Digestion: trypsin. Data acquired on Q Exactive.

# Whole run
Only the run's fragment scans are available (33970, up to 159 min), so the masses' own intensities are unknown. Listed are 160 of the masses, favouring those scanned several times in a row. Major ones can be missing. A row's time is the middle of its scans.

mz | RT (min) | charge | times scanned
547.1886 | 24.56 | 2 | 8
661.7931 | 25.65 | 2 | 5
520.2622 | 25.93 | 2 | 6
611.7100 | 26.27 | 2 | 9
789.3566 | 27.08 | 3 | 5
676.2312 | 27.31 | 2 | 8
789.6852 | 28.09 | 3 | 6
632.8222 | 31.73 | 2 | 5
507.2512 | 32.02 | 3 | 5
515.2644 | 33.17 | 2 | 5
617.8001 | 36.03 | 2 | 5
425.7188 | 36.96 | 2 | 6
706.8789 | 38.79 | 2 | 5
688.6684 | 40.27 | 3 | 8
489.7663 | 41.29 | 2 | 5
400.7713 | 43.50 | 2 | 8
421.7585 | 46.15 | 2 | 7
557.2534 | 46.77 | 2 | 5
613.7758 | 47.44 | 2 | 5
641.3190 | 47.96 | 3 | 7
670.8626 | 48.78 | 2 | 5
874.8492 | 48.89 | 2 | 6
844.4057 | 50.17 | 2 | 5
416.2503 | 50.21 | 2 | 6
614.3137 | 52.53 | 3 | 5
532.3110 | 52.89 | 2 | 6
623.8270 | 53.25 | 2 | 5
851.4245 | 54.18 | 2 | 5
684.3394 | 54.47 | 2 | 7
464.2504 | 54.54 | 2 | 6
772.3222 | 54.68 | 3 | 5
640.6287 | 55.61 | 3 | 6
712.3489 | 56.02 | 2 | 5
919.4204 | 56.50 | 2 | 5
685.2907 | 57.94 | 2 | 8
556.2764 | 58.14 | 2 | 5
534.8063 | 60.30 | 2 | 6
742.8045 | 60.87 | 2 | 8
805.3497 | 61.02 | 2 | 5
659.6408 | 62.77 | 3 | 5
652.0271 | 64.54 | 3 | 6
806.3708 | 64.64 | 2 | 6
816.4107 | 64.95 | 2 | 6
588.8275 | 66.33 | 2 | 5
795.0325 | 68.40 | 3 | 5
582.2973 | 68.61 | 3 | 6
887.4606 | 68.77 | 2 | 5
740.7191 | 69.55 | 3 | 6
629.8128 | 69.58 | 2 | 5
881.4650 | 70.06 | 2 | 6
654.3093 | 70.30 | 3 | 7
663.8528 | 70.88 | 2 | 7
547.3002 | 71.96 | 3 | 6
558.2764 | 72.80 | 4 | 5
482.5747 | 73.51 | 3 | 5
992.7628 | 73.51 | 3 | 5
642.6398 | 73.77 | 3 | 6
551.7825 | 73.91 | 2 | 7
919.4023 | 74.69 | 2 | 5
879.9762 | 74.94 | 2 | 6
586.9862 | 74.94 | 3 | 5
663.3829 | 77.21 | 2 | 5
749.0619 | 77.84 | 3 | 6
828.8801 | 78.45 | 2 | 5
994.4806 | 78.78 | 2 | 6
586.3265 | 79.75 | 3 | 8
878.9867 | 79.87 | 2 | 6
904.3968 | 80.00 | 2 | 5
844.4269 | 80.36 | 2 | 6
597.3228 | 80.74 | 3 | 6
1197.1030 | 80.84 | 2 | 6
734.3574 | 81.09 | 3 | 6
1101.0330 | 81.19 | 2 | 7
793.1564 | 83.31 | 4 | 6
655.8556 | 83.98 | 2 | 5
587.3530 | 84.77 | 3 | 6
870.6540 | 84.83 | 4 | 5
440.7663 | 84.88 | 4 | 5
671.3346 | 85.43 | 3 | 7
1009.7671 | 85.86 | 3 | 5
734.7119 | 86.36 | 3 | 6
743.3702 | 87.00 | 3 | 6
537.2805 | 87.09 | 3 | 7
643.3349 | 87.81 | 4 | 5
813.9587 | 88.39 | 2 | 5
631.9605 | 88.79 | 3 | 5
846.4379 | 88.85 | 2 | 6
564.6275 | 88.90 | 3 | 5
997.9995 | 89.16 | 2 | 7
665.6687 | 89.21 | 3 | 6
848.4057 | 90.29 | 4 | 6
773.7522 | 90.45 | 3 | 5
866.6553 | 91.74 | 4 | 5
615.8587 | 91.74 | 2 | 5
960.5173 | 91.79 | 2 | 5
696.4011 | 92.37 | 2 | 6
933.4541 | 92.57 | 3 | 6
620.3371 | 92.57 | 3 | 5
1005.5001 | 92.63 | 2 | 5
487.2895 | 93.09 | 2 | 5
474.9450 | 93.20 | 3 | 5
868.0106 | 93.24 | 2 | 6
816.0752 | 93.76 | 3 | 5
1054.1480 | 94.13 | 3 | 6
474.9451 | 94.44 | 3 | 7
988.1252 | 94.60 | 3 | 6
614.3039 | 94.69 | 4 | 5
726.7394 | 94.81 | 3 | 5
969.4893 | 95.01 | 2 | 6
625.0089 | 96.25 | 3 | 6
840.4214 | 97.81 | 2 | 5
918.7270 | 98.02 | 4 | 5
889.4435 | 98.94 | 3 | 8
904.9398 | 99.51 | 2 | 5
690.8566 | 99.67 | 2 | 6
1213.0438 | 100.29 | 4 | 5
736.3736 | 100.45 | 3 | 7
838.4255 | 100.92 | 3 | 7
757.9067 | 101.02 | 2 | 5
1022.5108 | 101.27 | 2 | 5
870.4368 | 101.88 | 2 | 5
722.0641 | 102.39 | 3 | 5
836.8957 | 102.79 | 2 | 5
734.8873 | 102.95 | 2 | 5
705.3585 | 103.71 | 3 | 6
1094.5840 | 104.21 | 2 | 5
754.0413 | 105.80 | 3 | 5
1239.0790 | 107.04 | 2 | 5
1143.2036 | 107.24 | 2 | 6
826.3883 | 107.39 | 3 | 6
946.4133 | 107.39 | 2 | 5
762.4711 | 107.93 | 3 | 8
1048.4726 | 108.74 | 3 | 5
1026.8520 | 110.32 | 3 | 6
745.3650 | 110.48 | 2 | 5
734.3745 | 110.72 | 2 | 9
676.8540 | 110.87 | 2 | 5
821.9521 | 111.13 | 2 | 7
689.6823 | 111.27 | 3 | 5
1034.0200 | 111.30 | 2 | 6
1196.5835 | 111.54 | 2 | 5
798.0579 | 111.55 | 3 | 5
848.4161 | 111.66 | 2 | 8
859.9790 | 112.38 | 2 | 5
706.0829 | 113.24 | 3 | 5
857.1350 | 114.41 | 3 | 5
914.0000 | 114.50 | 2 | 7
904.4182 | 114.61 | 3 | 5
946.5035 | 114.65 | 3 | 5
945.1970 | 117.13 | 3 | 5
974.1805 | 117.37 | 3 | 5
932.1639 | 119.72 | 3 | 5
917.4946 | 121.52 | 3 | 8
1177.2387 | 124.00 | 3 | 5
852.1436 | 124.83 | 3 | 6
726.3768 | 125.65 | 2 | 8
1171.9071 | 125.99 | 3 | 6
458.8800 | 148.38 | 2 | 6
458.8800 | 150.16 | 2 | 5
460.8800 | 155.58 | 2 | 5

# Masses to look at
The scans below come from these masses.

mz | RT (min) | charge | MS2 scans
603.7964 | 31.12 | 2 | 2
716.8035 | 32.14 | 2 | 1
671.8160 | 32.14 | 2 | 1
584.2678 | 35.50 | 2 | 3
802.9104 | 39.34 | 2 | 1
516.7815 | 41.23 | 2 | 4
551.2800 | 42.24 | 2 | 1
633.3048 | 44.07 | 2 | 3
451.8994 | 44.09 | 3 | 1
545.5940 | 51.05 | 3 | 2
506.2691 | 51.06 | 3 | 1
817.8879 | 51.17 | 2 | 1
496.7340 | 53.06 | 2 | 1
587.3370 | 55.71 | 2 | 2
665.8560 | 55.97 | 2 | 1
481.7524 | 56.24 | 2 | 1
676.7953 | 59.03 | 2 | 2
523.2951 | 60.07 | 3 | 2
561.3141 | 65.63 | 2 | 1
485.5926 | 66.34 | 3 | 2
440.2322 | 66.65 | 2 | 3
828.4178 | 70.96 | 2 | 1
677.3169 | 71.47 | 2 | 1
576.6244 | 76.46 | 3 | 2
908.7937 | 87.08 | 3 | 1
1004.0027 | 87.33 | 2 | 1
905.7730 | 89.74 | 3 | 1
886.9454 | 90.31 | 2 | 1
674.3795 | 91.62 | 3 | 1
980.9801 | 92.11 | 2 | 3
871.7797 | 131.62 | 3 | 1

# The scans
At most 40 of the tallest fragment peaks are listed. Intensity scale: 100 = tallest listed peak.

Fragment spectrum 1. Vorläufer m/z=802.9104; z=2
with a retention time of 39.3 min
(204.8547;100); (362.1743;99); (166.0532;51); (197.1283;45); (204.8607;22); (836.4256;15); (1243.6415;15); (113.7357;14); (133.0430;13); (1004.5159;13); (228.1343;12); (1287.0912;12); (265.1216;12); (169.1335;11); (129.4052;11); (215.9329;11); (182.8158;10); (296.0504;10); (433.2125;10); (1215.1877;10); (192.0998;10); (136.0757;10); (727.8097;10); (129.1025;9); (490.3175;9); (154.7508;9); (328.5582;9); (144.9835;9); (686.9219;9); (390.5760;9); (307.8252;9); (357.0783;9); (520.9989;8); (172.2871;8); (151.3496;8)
Best match: GGKPEQPAAPAPAAPVM(ox), 0.90
Identified fragments:
166.0532  y1
265.1216  y2
362.1743  y3
433.2125  y4
836.4256  b9
1004.5159  b11
1243.6415  b14

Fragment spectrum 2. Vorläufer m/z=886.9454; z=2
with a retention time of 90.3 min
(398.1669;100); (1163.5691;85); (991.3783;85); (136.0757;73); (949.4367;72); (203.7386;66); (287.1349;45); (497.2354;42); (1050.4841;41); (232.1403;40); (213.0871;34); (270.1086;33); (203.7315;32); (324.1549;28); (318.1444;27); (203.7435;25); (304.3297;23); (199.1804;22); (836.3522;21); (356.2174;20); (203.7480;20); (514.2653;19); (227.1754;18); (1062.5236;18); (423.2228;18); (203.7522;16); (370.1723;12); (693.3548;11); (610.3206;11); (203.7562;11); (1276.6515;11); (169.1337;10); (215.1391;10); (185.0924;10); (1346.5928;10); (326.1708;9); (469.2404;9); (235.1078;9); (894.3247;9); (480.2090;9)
Best match: unassigned

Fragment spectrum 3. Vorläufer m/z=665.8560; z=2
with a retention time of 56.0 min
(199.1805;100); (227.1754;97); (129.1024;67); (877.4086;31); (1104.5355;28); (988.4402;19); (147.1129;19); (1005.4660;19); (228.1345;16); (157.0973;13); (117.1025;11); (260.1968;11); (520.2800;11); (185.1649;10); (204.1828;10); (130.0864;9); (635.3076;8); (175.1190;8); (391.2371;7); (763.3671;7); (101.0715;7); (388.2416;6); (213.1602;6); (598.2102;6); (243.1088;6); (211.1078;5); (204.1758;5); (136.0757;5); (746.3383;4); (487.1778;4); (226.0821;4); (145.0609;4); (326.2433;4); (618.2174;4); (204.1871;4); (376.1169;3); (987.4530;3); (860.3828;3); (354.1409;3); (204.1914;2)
Best match: LLVQNQDEMLK, 0.85 or LLVQNQDEMIK, 0.10
I/L variants: identical fragment masses.
Identified fragments, taking the likeliest candidate:
101.0715  imm Q
129.1024  y1-H2O
130.0864  y1-NH3
147.1129  y1
185.1649  internal LV-CO
199.1805  a2
213.1602  internal LV
227.1754  b2
228.1345  internal VQ
243.1088  internal QN
260.1968  y2
326.2433  b3
376.1169  internal DEM
391.2371  y3
487.1778  internal NQDE
520.2800  y4
635.3076  y5
746.3383  y6-NH3
763.3671  y6
860.3828  y7-NH3
877.4086  y7
987.4530  y8-H2O
988.4402  y8-NH3
1005.4660  y8
1104.5355  y9

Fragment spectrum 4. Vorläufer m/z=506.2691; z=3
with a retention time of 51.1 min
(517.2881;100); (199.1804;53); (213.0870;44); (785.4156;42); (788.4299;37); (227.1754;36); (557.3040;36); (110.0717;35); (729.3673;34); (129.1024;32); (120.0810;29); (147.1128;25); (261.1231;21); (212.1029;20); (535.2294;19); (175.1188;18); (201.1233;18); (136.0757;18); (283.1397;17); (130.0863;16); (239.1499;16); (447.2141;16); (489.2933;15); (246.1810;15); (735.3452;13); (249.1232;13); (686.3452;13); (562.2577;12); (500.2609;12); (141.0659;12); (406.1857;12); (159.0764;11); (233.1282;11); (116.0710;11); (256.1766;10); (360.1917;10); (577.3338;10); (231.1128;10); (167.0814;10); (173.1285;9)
Best match: VRFNPDPNAPYVK, 0.99
Identified fragments:
120.0810  b2-NH3^2
129.1024  y1-H2O
130.0863  y1-NH3
136.0757  imm Y
147.1128  y1
239.1499  b2-NH3
246.1810  y2
256.1766  b2
283.1397  internal PNA
360.1917  internal PYV
489.2933  a4
500.2609  p-H2O^3
517.2881  b4
577.3338  y5
729.3673  b6
788.4299  y7

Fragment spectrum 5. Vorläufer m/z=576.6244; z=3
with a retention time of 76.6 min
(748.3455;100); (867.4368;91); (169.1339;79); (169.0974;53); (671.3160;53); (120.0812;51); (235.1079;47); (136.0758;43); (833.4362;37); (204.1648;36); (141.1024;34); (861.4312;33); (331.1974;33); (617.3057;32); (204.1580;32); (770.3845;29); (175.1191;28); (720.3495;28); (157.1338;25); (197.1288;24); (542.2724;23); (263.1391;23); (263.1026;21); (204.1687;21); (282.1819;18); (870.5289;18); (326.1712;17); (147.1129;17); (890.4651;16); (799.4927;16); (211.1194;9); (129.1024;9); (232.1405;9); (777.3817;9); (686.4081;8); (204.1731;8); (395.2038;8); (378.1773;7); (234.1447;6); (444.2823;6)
Best match: ARPEYMIPVEFYGR, 0.99
Identified fragments:
120.0812  imm F
136.0758  imm Y
169.1339  internal PV-CO
175.1191  y1
197.1288  internal PV
211.1194  b2-NH3
232.1405  y2
326.1712  internal PVE
378.1773  y3-NH3
395.2038  y3
542.2724  y4
617.3057  b5
671.3160  y5
720.3495  a6
748.3455  b6
770.3845  y6
777.3817  b13^2
833.4362  a7
861.4312  b7
867.4368  y7
Probable co-eluting peptide: AIPAILEIPSK, charge 2, m/z 576.36; its peaks: y1 147.1129, y2 234.1447, b3 282.1819, y3 331.1974, y4 444.2823, y6 686.4081, y7 799.4927, y8 870.5289

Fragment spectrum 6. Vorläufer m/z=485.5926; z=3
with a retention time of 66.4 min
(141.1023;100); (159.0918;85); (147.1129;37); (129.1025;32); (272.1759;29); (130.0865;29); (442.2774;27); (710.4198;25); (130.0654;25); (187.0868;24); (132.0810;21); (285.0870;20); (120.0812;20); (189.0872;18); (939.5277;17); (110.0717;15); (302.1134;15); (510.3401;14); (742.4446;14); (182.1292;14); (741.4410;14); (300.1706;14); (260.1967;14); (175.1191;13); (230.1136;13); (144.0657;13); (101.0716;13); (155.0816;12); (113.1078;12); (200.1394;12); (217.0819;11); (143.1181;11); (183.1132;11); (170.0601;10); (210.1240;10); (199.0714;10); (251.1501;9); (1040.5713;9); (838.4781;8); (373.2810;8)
Best match: IWDTTQAEHLLK, 0.98
Identified fragments:
101.0716  imm Q
110.0717  imm H
129.1025  y1-H2O
130.0865  y1-NH3
147.1129  y1
159.0918  imm W
260.1967  y2
272.1759  a2
300.1706  b2
373.2810  y3
510.3401  y4
710.4198  y6
838.4781  y7
939.5277  y8
1040.5713  y9

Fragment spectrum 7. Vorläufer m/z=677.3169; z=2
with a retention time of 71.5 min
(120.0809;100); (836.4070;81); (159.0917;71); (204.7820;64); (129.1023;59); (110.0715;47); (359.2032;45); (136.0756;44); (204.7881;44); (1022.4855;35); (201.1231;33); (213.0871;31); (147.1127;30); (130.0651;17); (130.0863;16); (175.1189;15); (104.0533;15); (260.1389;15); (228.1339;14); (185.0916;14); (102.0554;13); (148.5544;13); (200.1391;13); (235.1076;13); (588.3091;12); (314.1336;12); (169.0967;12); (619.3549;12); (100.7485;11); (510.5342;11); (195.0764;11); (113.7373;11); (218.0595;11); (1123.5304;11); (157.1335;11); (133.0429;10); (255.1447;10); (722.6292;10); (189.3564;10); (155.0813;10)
Best match: ETTWC(cam)GFISPR, 0.99
Identified fragments:
102.0554  a1
120.0809  imm F
133.0429  imm C(cam)
159.0917  imm W
175.1189  y1
185.0916  internal SP
201.1231  internal IS
213.0871  b2-H2O
218.0595  internal C(cam)G
255.1447  y2-NH3
314.1336  b3-H2O
359.2032  y3
619.3549  y5
836.4070  y7
1022.4855  y8
1123.5304  y9

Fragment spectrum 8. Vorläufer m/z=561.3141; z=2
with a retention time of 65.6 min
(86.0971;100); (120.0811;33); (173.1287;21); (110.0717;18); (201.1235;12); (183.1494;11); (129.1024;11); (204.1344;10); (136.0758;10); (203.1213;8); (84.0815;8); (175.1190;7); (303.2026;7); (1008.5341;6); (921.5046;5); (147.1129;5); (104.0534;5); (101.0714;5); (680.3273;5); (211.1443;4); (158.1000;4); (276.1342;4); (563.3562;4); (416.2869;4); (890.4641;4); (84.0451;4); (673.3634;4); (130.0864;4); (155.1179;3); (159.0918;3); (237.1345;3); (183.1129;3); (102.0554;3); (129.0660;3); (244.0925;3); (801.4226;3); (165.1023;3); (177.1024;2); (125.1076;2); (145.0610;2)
Best match: no peptide assigned

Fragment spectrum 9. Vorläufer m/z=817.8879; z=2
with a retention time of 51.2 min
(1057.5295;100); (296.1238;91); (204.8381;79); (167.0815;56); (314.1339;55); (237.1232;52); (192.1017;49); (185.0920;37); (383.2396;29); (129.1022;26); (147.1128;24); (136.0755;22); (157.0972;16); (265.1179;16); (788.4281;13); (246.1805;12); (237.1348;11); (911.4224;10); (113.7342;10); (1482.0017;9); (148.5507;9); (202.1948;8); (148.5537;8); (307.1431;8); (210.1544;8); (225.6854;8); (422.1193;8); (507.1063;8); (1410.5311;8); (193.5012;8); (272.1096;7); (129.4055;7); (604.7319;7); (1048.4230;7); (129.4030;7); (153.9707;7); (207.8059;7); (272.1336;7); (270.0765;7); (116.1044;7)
Best match: YTPSEPGDYEIHVK, 0.90
Identified fragments:
129.1022  y1-H2O
136.0755  imm Y
147.1128  y1
237.1232  a2
246.1805  y2
265.1179  b2
296.1238  internal PSE-H2O
314.1339  internal PSE
383.2396  y3
788.4281  y6
1057.5295  y9

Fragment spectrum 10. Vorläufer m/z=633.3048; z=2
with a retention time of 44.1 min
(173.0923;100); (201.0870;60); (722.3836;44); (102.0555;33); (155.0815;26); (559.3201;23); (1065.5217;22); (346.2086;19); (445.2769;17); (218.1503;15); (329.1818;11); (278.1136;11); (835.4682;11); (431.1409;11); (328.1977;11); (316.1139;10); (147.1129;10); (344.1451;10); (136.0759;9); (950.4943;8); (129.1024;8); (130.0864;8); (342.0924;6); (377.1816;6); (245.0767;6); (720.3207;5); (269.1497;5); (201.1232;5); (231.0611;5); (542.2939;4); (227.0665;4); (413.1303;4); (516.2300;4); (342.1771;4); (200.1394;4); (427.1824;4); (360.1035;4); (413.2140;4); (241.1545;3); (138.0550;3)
Best match: AEDDLYNVQAK, 0.99
Identified fragments:
102.0555  imm E
129.1024  y1-H2O
130.0864  y1-NH3
136.0759  imm Y
147.1129  y1
173.0923  a2
200.1394  y2-H2O
201.0870  b2
201.1232  y2-NH3
218.1503  y2
227.0665  internal ED-H2O
231.0611  internal DD
245.0767  internal ED
278.1136  internal YN
316.1139  b3
328.1977  y3-H2O
329.1818  y3-NH3
342.0924  internal EDD-H2O
342.1771  internal NVQ
344.1451  internal DDL
346.2086  y3
360.1035  internal EDD
377.1816  internal YNV
413.1303  b4-H2O
413.2140  internal NVQA
431.1409  b4
445.2769  y4
542.2939  y5-NH3
559.3201  y5
722.3836  y6
835.4682  y7
950.4943  y8
1065.5217  y9

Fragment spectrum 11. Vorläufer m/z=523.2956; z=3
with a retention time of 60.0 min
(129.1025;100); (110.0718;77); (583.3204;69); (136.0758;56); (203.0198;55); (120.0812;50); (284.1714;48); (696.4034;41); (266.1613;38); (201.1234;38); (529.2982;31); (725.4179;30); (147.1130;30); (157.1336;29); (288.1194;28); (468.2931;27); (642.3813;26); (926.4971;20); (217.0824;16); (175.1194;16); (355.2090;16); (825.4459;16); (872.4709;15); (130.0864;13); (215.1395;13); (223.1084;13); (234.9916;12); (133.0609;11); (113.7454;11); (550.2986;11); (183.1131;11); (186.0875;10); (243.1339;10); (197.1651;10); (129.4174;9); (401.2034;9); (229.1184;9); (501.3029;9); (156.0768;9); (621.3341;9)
Best match: KLSEALTELDIAHK, 0.99
Identified fragments:
110.0718  imm H
129.1025  y1-H2O
130.0864  y1-NH3
147.1130  y1
183.1131  internal LS-H2O
201.1234  internal LS
215.1395  internal LT
217.0824  internal SE
229.1184  internal LD
243.1339  internal EL
266.1613  y2-H2O
284.1714  y2
288.1194  internal SEA
355.2090  y3
401.2034  internal LSEA
468.2931  y4
501.3029  a5
529.2982  b5
583.3204  y5
642.3813  b6
696.4034  y6
725.4179  b7-H2O
825.4459  y7
872.4709  b8
926.4971  y8

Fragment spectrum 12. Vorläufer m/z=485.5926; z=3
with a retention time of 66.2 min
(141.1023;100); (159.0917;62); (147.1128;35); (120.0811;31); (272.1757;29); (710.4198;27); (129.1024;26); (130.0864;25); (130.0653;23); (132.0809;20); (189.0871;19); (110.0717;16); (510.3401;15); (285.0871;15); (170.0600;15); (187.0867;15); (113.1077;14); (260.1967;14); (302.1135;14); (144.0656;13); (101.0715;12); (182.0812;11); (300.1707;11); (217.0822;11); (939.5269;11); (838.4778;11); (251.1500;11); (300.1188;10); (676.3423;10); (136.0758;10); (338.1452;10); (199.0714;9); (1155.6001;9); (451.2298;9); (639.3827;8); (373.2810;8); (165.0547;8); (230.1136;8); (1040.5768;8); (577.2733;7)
Same precursor as scan 6 and at about the same time. The peaks in common include scan 6's y1, y2, y3, y4, y6, y7, y8 and y9.
Best match: IWDTTQAEHLLK, 0.98
Identified fragments:
101.0715  imm Q
110.0717  imm H
129.1024  y1-H2O
130.0864  y1-NH3
147.1128  y1
159.0917  imm W
189.0871  internal DT-CO
199.0714  internal DT-H2O
217.0822  internal DT
230.1136  internal TQ
251.1500  internal HL
260.1967  y2
272.1757  a2
300.1707  b2
302.1135  internal WD
338.1452  internal AEH
373.2810  y3
451.2298  internal AEHL
510.3401  y4
639.3827  y5
710.4198  y6
838.4778  y7
939.5269  y8
1040.5768  y9
1155.6001  y10

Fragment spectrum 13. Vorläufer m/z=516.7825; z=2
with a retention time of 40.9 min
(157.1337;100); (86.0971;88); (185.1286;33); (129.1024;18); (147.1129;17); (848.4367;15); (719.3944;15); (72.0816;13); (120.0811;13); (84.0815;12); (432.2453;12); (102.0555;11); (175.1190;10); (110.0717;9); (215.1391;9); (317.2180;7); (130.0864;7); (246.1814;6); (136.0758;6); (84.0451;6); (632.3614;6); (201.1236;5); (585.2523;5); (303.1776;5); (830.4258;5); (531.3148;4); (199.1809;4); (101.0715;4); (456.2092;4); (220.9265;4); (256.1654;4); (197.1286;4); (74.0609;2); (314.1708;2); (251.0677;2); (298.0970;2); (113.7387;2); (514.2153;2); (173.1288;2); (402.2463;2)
Best match: ALESTVDAVK, 0.99
Identified fragments:
72.0816  imm V
74.0609  imm T
84.0451  imm E-H2O
84.0815  imm K-NH3
86.0971  imm L/I
102.0555  imm E
129.1024  y1-H2O
130.0864  y1-NH3
147.1129  y1
157.1337  a2
173.1288  internal TV-CO
185.1286  b2
201.1236  internal TV
246.1814  y2
314.1708  b3
317.2180  y3
432.2453  y4
531.3148  y5
632.3614  y6
719.3944  y7
830.4258  y8-H2O
848.4367  y8

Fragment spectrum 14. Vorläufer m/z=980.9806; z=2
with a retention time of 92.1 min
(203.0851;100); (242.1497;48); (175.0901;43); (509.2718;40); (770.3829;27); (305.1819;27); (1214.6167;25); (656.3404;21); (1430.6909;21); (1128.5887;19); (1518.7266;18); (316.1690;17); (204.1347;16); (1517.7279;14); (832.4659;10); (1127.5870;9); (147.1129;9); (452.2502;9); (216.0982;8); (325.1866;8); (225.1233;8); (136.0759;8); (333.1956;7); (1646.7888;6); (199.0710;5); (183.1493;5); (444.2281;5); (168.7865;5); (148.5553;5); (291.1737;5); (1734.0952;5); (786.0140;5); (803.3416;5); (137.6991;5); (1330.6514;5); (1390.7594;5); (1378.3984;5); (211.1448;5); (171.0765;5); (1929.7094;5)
Best match: AMIQSTDSFPLNFGFTGK, 0.99
Identified fragments:
147.1129  y1
175.0901  a2
183.1493  internal PL-CO
203.0851  b2
204.1347  y2
211.1448  internal PL
216.0982  internal QS
242.1497  internal IQ
305.1819  y3
316.1690  b3
325.1866  internal PLN
444.2281  b4
452.2502  y4
509.2718  y5
656.3404  y6
770.3829  y7
1127.5870  y10
1214.6167  y11
1430.6909  y13
1517.7279  y14
1518.7266  y14+i

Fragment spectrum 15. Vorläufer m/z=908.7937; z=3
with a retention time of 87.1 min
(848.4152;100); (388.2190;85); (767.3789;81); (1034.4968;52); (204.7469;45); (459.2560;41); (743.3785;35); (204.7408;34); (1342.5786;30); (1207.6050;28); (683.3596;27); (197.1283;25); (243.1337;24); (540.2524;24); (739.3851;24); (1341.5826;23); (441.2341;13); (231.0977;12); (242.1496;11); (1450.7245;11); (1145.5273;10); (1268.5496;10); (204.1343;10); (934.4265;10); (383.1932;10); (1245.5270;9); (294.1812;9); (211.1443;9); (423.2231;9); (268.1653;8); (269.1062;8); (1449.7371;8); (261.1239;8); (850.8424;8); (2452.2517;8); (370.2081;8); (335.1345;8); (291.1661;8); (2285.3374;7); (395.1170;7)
Best match: NRGPDQVPLTEIEIQWPYEAPSGK, 0.90
Identified fragments:
197.1283  internal VP
204.1343  y2
211.1443  internal PL
231.0977  internal TE
242.1496  internal IQ
243.1337  internal EI
261.1239  internal PY
291.1661  y3
370.2081  y4-H2O
388.2190  y4
441.2341  internal PLTE
459.2560  y5
540.2524  b5
683.3596  internal PLTEIE
739.3851  a7
767.3789  b7
848.4152  y8
1034.4968  y9
1145.5273  y10-NH3
1207.6050  b11
1449.7371  b13

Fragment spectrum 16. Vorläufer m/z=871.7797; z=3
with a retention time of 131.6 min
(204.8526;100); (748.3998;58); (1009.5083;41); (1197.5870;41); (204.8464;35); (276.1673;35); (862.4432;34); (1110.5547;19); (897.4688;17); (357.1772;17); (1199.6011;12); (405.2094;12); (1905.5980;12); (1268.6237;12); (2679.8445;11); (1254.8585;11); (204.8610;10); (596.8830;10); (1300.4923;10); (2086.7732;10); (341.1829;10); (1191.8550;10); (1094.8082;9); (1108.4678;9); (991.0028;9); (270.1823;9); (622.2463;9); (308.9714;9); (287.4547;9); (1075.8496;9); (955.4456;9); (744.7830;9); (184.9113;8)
Best match: VGLADIDNVFTSLASTFNPFVETR, 0.90
Identified fragments:
270.1823  b3
276.1673  y2
357.1772  internal GLAD
405.2094  y3
748.3998  y6
862.4432  y7
897.4688  b9
1009.5083  y8
1110.5547  y9
1197.5870  y10
1268.6237  y11

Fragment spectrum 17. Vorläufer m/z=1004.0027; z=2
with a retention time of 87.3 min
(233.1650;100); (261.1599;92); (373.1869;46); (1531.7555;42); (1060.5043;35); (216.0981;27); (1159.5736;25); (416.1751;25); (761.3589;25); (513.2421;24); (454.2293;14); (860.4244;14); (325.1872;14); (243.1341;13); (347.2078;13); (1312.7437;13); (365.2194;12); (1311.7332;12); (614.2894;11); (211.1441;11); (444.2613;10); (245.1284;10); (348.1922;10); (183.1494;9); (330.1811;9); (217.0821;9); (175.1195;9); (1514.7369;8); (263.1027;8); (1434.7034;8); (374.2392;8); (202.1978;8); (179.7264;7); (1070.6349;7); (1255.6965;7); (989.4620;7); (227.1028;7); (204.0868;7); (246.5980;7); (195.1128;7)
Best match: FLSQPFQVAEVFTGHDGK, 0.99
Identified fragments:
216.0981  internal SQ
233.1650  a2
245.1284  internal PF
261.1599  b2
330.1811  b3-H2O
348.1922  b3
373.1869  internal QPF
513.2421  y5
614.2894  y6
761.3589  y7
860.4244  y8
989.4620  y9
1060.5043  y10
1159.5736  y11
1434.7034  y13
1514.7369  y14-NH3
1531.7555  y14

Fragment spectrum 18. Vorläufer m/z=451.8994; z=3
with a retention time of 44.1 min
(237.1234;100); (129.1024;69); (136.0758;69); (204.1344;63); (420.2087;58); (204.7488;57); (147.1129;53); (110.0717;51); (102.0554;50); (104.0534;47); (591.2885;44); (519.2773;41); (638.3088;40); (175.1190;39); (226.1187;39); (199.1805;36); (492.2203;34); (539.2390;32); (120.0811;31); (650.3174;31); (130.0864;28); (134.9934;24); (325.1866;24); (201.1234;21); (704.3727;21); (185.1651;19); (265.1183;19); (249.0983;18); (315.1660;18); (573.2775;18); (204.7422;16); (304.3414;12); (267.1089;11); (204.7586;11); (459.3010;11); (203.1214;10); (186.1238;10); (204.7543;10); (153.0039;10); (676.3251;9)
Best match: EHPQVLMVSEGK, 0.99
Identified fragments:
102.0554  a1
104.0534  imm M
110.0717  imm H
129.1024  y1-H2O
130.0864  y1-NH3
147.1129  y1
186.1238  y2-H2O
204.1344  y2
226.1187  internal PQ
249.0983  b2-H2O
267.1089  b2
315.1660  y3-H2O
325.1866  internal PQV
420.2087  y4
492.2203  b4
519.2773  y5
573.2775  b5-H2O
591.2885  b5
650.3174  y6
704.3727  b6

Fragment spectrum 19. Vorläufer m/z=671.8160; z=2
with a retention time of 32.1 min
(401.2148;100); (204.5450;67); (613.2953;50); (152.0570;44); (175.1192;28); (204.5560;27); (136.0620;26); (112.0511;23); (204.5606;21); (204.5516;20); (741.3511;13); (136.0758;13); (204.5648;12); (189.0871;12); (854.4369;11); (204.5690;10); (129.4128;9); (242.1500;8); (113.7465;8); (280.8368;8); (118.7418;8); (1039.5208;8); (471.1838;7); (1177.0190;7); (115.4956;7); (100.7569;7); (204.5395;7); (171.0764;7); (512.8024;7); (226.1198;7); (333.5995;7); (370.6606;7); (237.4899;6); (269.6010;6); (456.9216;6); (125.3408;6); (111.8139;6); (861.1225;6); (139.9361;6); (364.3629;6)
Best match: TSDGQLQPDPER, 0.99
Identified fragments:
171.0764  b2-H2O
175.1192  y1
189.0871  b2
401.2148  y3
471.1838  b5-H2O
613.2953  y5
741.3511  y6
854.4369  y7
1039.5208  y9

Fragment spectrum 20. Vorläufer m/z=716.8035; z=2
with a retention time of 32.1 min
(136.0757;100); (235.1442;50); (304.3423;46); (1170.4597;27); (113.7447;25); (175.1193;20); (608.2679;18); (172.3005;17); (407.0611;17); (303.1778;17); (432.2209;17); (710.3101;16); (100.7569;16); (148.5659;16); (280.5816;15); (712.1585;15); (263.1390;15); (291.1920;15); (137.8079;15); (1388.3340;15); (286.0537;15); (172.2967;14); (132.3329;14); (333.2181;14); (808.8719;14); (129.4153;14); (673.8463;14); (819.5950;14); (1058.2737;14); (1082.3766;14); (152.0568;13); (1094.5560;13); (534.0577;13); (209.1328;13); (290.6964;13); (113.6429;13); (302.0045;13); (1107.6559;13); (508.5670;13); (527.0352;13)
Best match: VYGSSNDYDEQR, 0.99
Identified fragments:
136.0757  imm Y
175.1193  y1
235.1442  a2
263.1390  b2
303.1778  y2
432.2209  y3
608.2679  b6
710.3101  y5
1170.4597  y10

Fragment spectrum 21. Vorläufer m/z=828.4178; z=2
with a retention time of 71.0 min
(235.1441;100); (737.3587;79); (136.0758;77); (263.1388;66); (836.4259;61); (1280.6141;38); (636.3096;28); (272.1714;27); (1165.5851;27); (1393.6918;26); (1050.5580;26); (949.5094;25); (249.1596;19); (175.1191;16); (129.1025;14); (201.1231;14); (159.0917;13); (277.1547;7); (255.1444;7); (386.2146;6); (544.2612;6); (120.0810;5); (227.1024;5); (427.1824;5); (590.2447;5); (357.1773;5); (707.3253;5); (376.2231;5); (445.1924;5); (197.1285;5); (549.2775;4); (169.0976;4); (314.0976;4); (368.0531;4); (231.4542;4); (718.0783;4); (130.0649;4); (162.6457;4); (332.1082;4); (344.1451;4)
Best match: unassigned

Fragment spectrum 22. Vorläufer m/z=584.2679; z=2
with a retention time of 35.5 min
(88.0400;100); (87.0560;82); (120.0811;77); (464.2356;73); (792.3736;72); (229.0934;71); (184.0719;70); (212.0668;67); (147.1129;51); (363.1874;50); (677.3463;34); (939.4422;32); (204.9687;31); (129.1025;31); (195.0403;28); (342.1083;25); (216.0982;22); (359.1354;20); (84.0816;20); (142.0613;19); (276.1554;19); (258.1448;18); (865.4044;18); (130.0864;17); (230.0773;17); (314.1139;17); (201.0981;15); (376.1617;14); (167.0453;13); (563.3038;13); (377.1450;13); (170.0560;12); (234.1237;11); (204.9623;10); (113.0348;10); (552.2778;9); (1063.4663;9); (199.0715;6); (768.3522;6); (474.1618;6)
Best match: NNFDNVTSEK, 0.99
Identified fragments:
84.0816  imm K-NH3
87.0560  a1
88.0400  imm D
120.0811  imm F
129.1025  y1-H2O
130.0864  y1-NH3
147.1129  y1
201.0981  a2
212.0668  b2-NH3
229.0934  b2
230.0773  internal DN
258.1448  y2-H2O
276.1554  y2
359.1354  b3-NH3
363.1874  y3
376.1617  b3
377.1450  internal NFD
464.2356  y4
474.1618  b4-NH3
563.3038  y5
677.3463  y6
792.3736  y7
939.4422  y8

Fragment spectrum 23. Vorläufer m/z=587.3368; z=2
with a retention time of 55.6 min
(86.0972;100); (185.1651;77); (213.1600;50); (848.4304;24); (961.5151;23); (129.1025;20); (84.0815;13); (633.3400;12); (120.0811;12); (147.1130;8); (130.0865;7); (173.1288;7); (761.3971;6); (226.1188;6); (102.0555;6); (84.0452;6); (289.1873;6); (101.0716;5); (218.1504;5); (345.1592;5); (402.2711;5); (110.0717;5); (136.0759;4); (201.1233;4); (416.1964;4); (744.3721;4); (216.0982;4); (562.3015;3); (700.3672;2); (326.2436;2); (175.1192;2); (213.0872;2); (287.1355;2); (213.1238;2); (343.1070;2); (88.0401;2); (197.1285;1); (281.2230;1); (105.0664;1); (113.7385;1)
Best match: LVLSQAC(cam)LAAK, 0.99
Identified fragments:
84.0452  imm Q-NH3
84.0815  imm K-NH3
86.0972  imm L/I
101.0716  imm Q
129.1025  y1-H2O
130.0865  y1-NH3
147.1130  y1
185.1651  a2
201.1233  y2-NH3
213.1600  b2
216.0982  internal SQ
218.1504  y2
287.1355  internal SQA
289.1873  y3
326.2436  b3
345.1592  internal AC(cam)L
402.2711  y4
416.1964  internal AC(cam)LA
562.3015  y5
633.3400  y6
744.3721  y7-NH3
761.3971  y7
848.4304  y8
961.5151  y9

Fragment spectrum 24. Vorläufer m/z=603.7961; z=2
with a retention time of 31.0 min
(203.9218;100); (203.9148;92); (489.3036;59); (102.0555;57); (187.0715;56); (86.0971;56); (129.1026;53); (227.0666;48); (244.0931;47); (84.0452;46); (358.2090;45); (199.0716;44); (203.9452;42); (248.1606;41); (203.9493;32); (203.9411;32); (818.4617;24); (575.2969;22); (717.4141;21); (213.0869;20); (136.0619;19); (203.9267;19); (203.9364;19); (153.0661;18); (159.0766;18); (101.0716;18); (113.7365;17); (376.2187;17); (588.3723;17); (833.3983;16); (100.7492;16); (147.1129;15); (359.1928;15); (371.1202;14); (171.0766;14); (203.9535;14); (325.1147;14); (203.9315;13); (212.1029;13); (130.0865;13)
Best match: EDGSTEVIQTK, 0.99
Identified fragments:
84.0452  imm E-H2O
86.0971  imm L/I
101.0716  imm Q
102.0555  a1
129.1026  y1-H2O
130.0865  y1-NH3
147.1129  y1
227.0666  b2-H2O
248.1606  y2
358.2090  y3-H2O
359.1928  y3-NH3
371.1202  b4-H2O
376.2187  y3
489.3036  y4
588.3723  y5
717.4141  y6
818.4617  y7

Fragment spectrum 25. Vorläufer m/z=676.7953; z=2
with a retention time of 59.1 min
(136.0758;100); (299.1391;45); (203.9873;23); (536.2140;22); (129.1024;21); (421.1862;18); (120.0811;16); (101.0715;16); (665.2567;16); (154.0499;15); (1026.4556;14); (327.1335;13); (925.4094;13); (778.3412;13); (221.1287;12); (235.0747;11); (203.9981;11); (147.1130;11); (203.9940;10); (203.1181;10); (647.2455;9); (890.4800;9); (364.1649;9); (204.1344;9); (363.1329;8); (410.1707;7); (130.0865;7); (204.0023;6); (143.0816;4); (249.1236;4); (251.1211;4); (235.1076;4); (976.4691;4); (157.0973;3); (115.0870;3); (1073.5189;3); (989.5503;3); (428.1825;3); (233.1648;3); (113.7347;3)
Best match: no reliable match

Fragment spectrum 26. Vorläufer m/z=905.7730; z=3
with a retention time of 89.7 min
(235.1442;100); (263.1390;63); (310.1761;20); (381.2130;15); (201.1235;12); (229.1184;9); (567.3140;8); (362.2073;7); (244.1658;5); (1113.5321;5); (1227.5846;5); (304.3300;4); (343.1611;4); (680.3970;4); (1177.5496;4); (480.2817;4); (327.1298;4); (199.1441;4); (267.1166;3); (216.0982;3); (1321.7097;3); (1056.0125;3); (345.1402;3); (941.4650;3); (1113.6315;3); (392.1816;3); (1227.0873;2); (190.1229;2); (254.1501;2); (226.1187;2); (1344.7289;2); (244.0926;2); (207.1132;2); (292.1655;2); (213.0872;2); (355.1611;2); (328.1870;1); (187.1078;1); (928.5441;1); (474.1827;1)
Best match: YVVENTEEDLSDEERNLLSVAYK, 0.90
Identified fragments:
187.1078  internal SV
199.1441  internal VV
201.1235  internal LS
216.0982  internal NT
229.1184  internal VE
235.1442  a2
244.0926  internal EN
263.1390  b2
292.1655  y2-H2O
310.1761  y2
327.1298  internal ENT-H2O
328.1870  internal VVE
343.1611  internal VEN
345.1402  internal ENT
362.2073  b3
381.2130  y3
474.1827  internal ENTE
480.2817  y4
567.3140  y5
680.3970  y6
1056.0125  y18^2
1177.5496  y20^2
1227.0873  y21^2
1227.5846  y21^2+i
1321.7097  y11

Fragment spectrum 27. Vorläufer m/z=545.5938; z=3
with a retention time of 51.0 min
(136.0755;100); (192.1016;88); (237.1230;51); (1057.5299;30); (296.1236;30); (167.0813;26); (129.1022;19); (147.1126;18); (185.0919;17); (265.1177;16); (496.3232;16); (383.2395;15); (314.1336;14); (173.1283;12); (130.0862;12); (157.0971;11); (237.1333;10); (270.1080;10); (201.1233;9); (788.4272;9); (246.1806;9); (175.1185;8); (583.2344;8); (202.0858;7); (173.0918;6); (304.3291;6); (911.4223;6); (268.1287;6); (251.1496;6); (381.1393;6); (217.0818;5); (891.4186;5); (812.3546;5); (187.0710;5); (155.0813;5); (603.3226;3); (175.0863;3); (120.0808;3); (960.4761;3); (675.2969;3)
Same neutral mass as scan 9, at another charge and at about the same time. Recurring here: scan 9's b2, y1, y2, y3, y6 and y9.
Best match: YTPSEPGDYEIHVK, 0.99
Identified fragments:
129.1022  y1-H2O
130.0862  y1-NH3
136.0755  imm Y
147.1126  y1
155.0813  internal PG
157.0971  internal PS-CO
167.0813  internal PS-H2O
185.0919  internal PS
217.0818  internal SE
237.1230  a2
237.1333  internal HV
246.1806  y2
251.1496  internal IH
265.1177  b2
270.1080  internal PGD
296.1236  internal PSE-H2O
314.1336  internal PSE
383.2395  y3
496.3232  y4
583.2344  internal PSEPGD
675.2969  b6
788.4272  y6
960.4761  y8
1057.5299  y9

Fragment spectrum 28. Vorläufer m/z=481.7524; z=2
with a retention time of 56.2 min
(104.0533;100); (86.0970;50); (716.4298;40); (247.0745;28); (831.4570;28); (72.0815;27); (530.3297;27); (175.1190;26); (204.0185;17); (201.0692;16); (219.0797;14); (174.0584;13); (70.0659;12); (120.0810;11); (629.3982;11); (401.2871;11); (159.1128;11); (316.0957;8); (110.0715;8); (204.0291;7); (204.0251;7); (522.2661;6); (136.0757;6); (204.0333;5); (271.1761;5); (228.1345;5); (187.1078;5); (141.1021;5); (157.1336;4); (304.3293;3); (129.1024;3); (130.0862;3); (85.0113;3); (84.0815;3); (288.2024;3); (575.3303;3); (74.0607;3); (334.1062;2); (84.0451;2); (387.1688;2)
Best match: MDSVEILR, 0.99
Identified fragments:
72.0815  imm V
84.0451  imm E-H2O
86.0970  imm L/I
104.0533  imm M
159.1128  internal SV-CO
175.1190  y1
187.1078  internal SV
219.0797  a2
247.0745  b2
271.1761  y2-NH3
288.2024  y2
316.0957  b3-H2O
334.1062  b3
401.2871  y3
530.3297  y4
629.3982  y5
716.4298  y6
831.4570  y7

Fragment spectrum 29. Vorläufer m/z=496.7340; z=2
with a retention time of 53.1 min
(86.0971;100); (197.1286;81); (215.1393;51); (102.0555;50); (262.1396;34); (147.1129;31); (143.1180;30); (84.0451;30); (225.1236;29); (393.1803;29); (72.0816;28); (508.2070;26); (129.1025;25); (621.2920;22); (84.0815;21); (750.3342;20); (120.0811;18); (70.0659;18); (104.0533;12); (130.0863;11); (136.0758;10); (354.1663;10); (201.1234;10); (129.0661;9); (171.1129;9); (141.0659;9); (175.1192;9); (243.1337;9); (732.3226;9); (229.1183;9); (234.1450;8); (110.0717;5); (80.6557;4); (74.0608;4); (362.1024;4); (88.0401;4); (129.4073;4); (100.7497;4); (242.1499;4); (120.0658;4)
Best match: ELELDMDK, 0.99
Identified fragments:
84.0451  imm E-H2O
84.0815  imm K-NH3
86.0971  imm L/I
88.0401  imm D
102.0555  a1
104.0533  imm M
129.1025  y1-H2O
130.0863  y1-NH3
147.1129  y1
201.1234  internal LD-CO
215.1393  a2
225.1236  b2-H2O
229.1183  internal LD
243.1337  b2
262.1396  y2
354.1663  b3-H2O
362.1024  internal DMD
393.1803  y3
508.2070  y4
621.2920  y5
732.3226  y6-H2O
750.3342  y6

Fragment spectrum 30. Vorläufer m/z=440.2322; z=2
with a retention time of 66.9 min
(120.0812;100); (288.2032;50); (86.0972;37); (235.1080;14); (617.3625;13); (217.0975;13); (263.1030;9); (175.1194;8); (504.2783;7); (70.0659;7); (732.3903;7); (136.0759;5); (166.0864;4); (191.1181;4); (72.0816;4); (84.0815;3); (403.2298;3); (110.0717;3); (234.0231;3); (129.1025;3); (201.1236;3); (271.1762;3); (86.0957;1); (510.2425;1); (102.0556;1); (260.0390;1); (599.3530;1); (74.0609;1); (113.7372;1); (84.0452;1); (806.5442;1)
Best match: FDLTDIR, 0.99
Identified fragments:
74.0609  imm T
86.0957  imm L/I
120.0812  imm F
175.1194  y1
235.1080  a2
263.1030  b2
271.1762  y2-NH3
288.2032  y2
403.2298  y3
504.2783  y4
599.3530  y5-H2O
617.3625  y5
732.3903  y6

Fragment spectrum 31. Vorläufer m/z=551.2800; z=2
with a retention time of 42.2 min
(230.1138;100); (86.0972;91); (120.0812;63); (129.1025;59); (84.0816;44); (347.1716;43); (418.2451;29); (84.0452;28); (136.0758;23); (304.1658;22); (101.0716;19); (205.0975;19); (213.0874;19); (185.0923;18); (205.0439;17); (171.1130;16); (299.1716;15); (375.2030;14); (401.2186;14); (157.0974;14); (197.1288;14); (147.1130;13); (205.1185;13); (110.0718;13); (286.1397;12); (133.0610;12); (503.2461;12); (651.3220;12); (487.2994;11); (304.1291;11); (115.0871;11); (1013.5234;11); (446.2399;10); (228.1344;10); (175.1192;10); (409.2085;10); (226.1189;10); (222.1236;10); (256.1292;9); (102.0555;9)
Best match: unknown

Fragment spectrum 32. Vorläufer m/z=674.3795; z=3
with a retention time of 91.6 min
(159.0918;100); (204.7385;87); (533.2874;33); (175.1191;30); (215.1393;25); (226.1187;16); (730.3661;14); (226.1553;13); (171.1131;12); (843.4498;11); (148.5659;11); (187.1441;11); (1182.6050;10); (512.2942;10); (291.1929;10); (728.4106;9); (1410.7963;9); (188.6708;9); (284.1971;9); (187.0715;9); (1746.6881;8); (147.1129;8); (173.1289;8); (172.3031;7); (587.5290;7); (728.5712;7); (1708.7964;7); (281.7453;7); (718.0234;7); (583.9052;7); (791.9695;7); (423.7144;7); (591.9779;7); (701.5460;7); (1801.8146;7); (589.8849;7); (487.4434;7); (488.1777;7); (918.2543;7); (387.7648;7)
Best match: LGLLTLDIGGPQLSMHSIR, 0.90
Identified fragments:
171.1131  b2
175.1191  y1
284.1971  b3
512.2942  y4
730.3661  y6
843.4498  y7
1182.6050  y11

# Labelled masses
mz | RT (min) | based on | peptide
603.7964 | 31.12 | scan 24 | EDGSTEVIQTK
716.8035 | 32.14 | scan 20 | VYGSSNDYDEQR
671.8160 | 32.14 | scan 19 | TSDGQLQPDPER
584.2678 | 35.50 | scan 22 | NNFDNVTSEK
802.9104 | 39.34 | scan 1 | GGKPEQPAAPAPAAPVM(ox)
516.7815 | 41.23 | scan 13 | ALESTVDAVK
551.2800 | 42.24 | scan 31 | not assigned
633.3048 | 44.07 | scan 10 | AEDDLYNVQAK
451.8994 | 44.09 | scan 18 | EHPQVLMVSEGK
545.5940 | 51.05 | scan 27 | YTPSEPGDYEIHVK
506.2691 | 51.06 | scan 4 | VRFNPDPNAPYVK
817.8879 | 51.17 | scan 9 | YTPSEPGDYEIHVK
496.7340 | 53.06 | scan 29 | ELELDMDK
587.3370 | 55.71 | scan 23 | LVLSQAC(cam)LAAK
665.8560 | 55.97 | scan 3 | LLVQNQDEMLK
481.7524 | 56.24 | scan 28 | MDSVEILR
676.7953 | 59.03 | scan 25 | not assigned
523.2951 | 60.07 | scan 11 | KLSEALTELDIAHK
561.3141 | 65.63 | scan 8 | not assigned
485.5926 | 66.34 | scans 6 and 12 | IWDTTQAEHLLK
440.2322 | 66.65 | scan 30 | FDLTDIR
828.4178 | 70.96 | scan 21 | not assigned
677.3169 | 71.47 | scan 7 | ETTWC(cam)GFISPR
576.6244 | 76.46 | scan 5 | ARPEYMIPVEFYGR
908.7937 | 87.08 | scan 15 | NRGPDQVPLTEIEIQWPYEAPSGK
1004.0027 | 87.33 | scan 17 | FLSQPFQVAEVFTGHDGK
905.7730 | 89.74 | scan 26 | YVVENTEEDLSDEERNLLSVAYK
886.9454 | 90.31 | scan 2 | not assigned
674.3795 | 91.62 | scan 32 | LGLLTLDIGGPQLSMHSIR
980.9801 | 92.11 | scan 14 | AMIQSTDSFPLNFGFTGK
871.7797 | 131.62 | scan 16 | VGLADIDNVFTSLASTFNPFVETR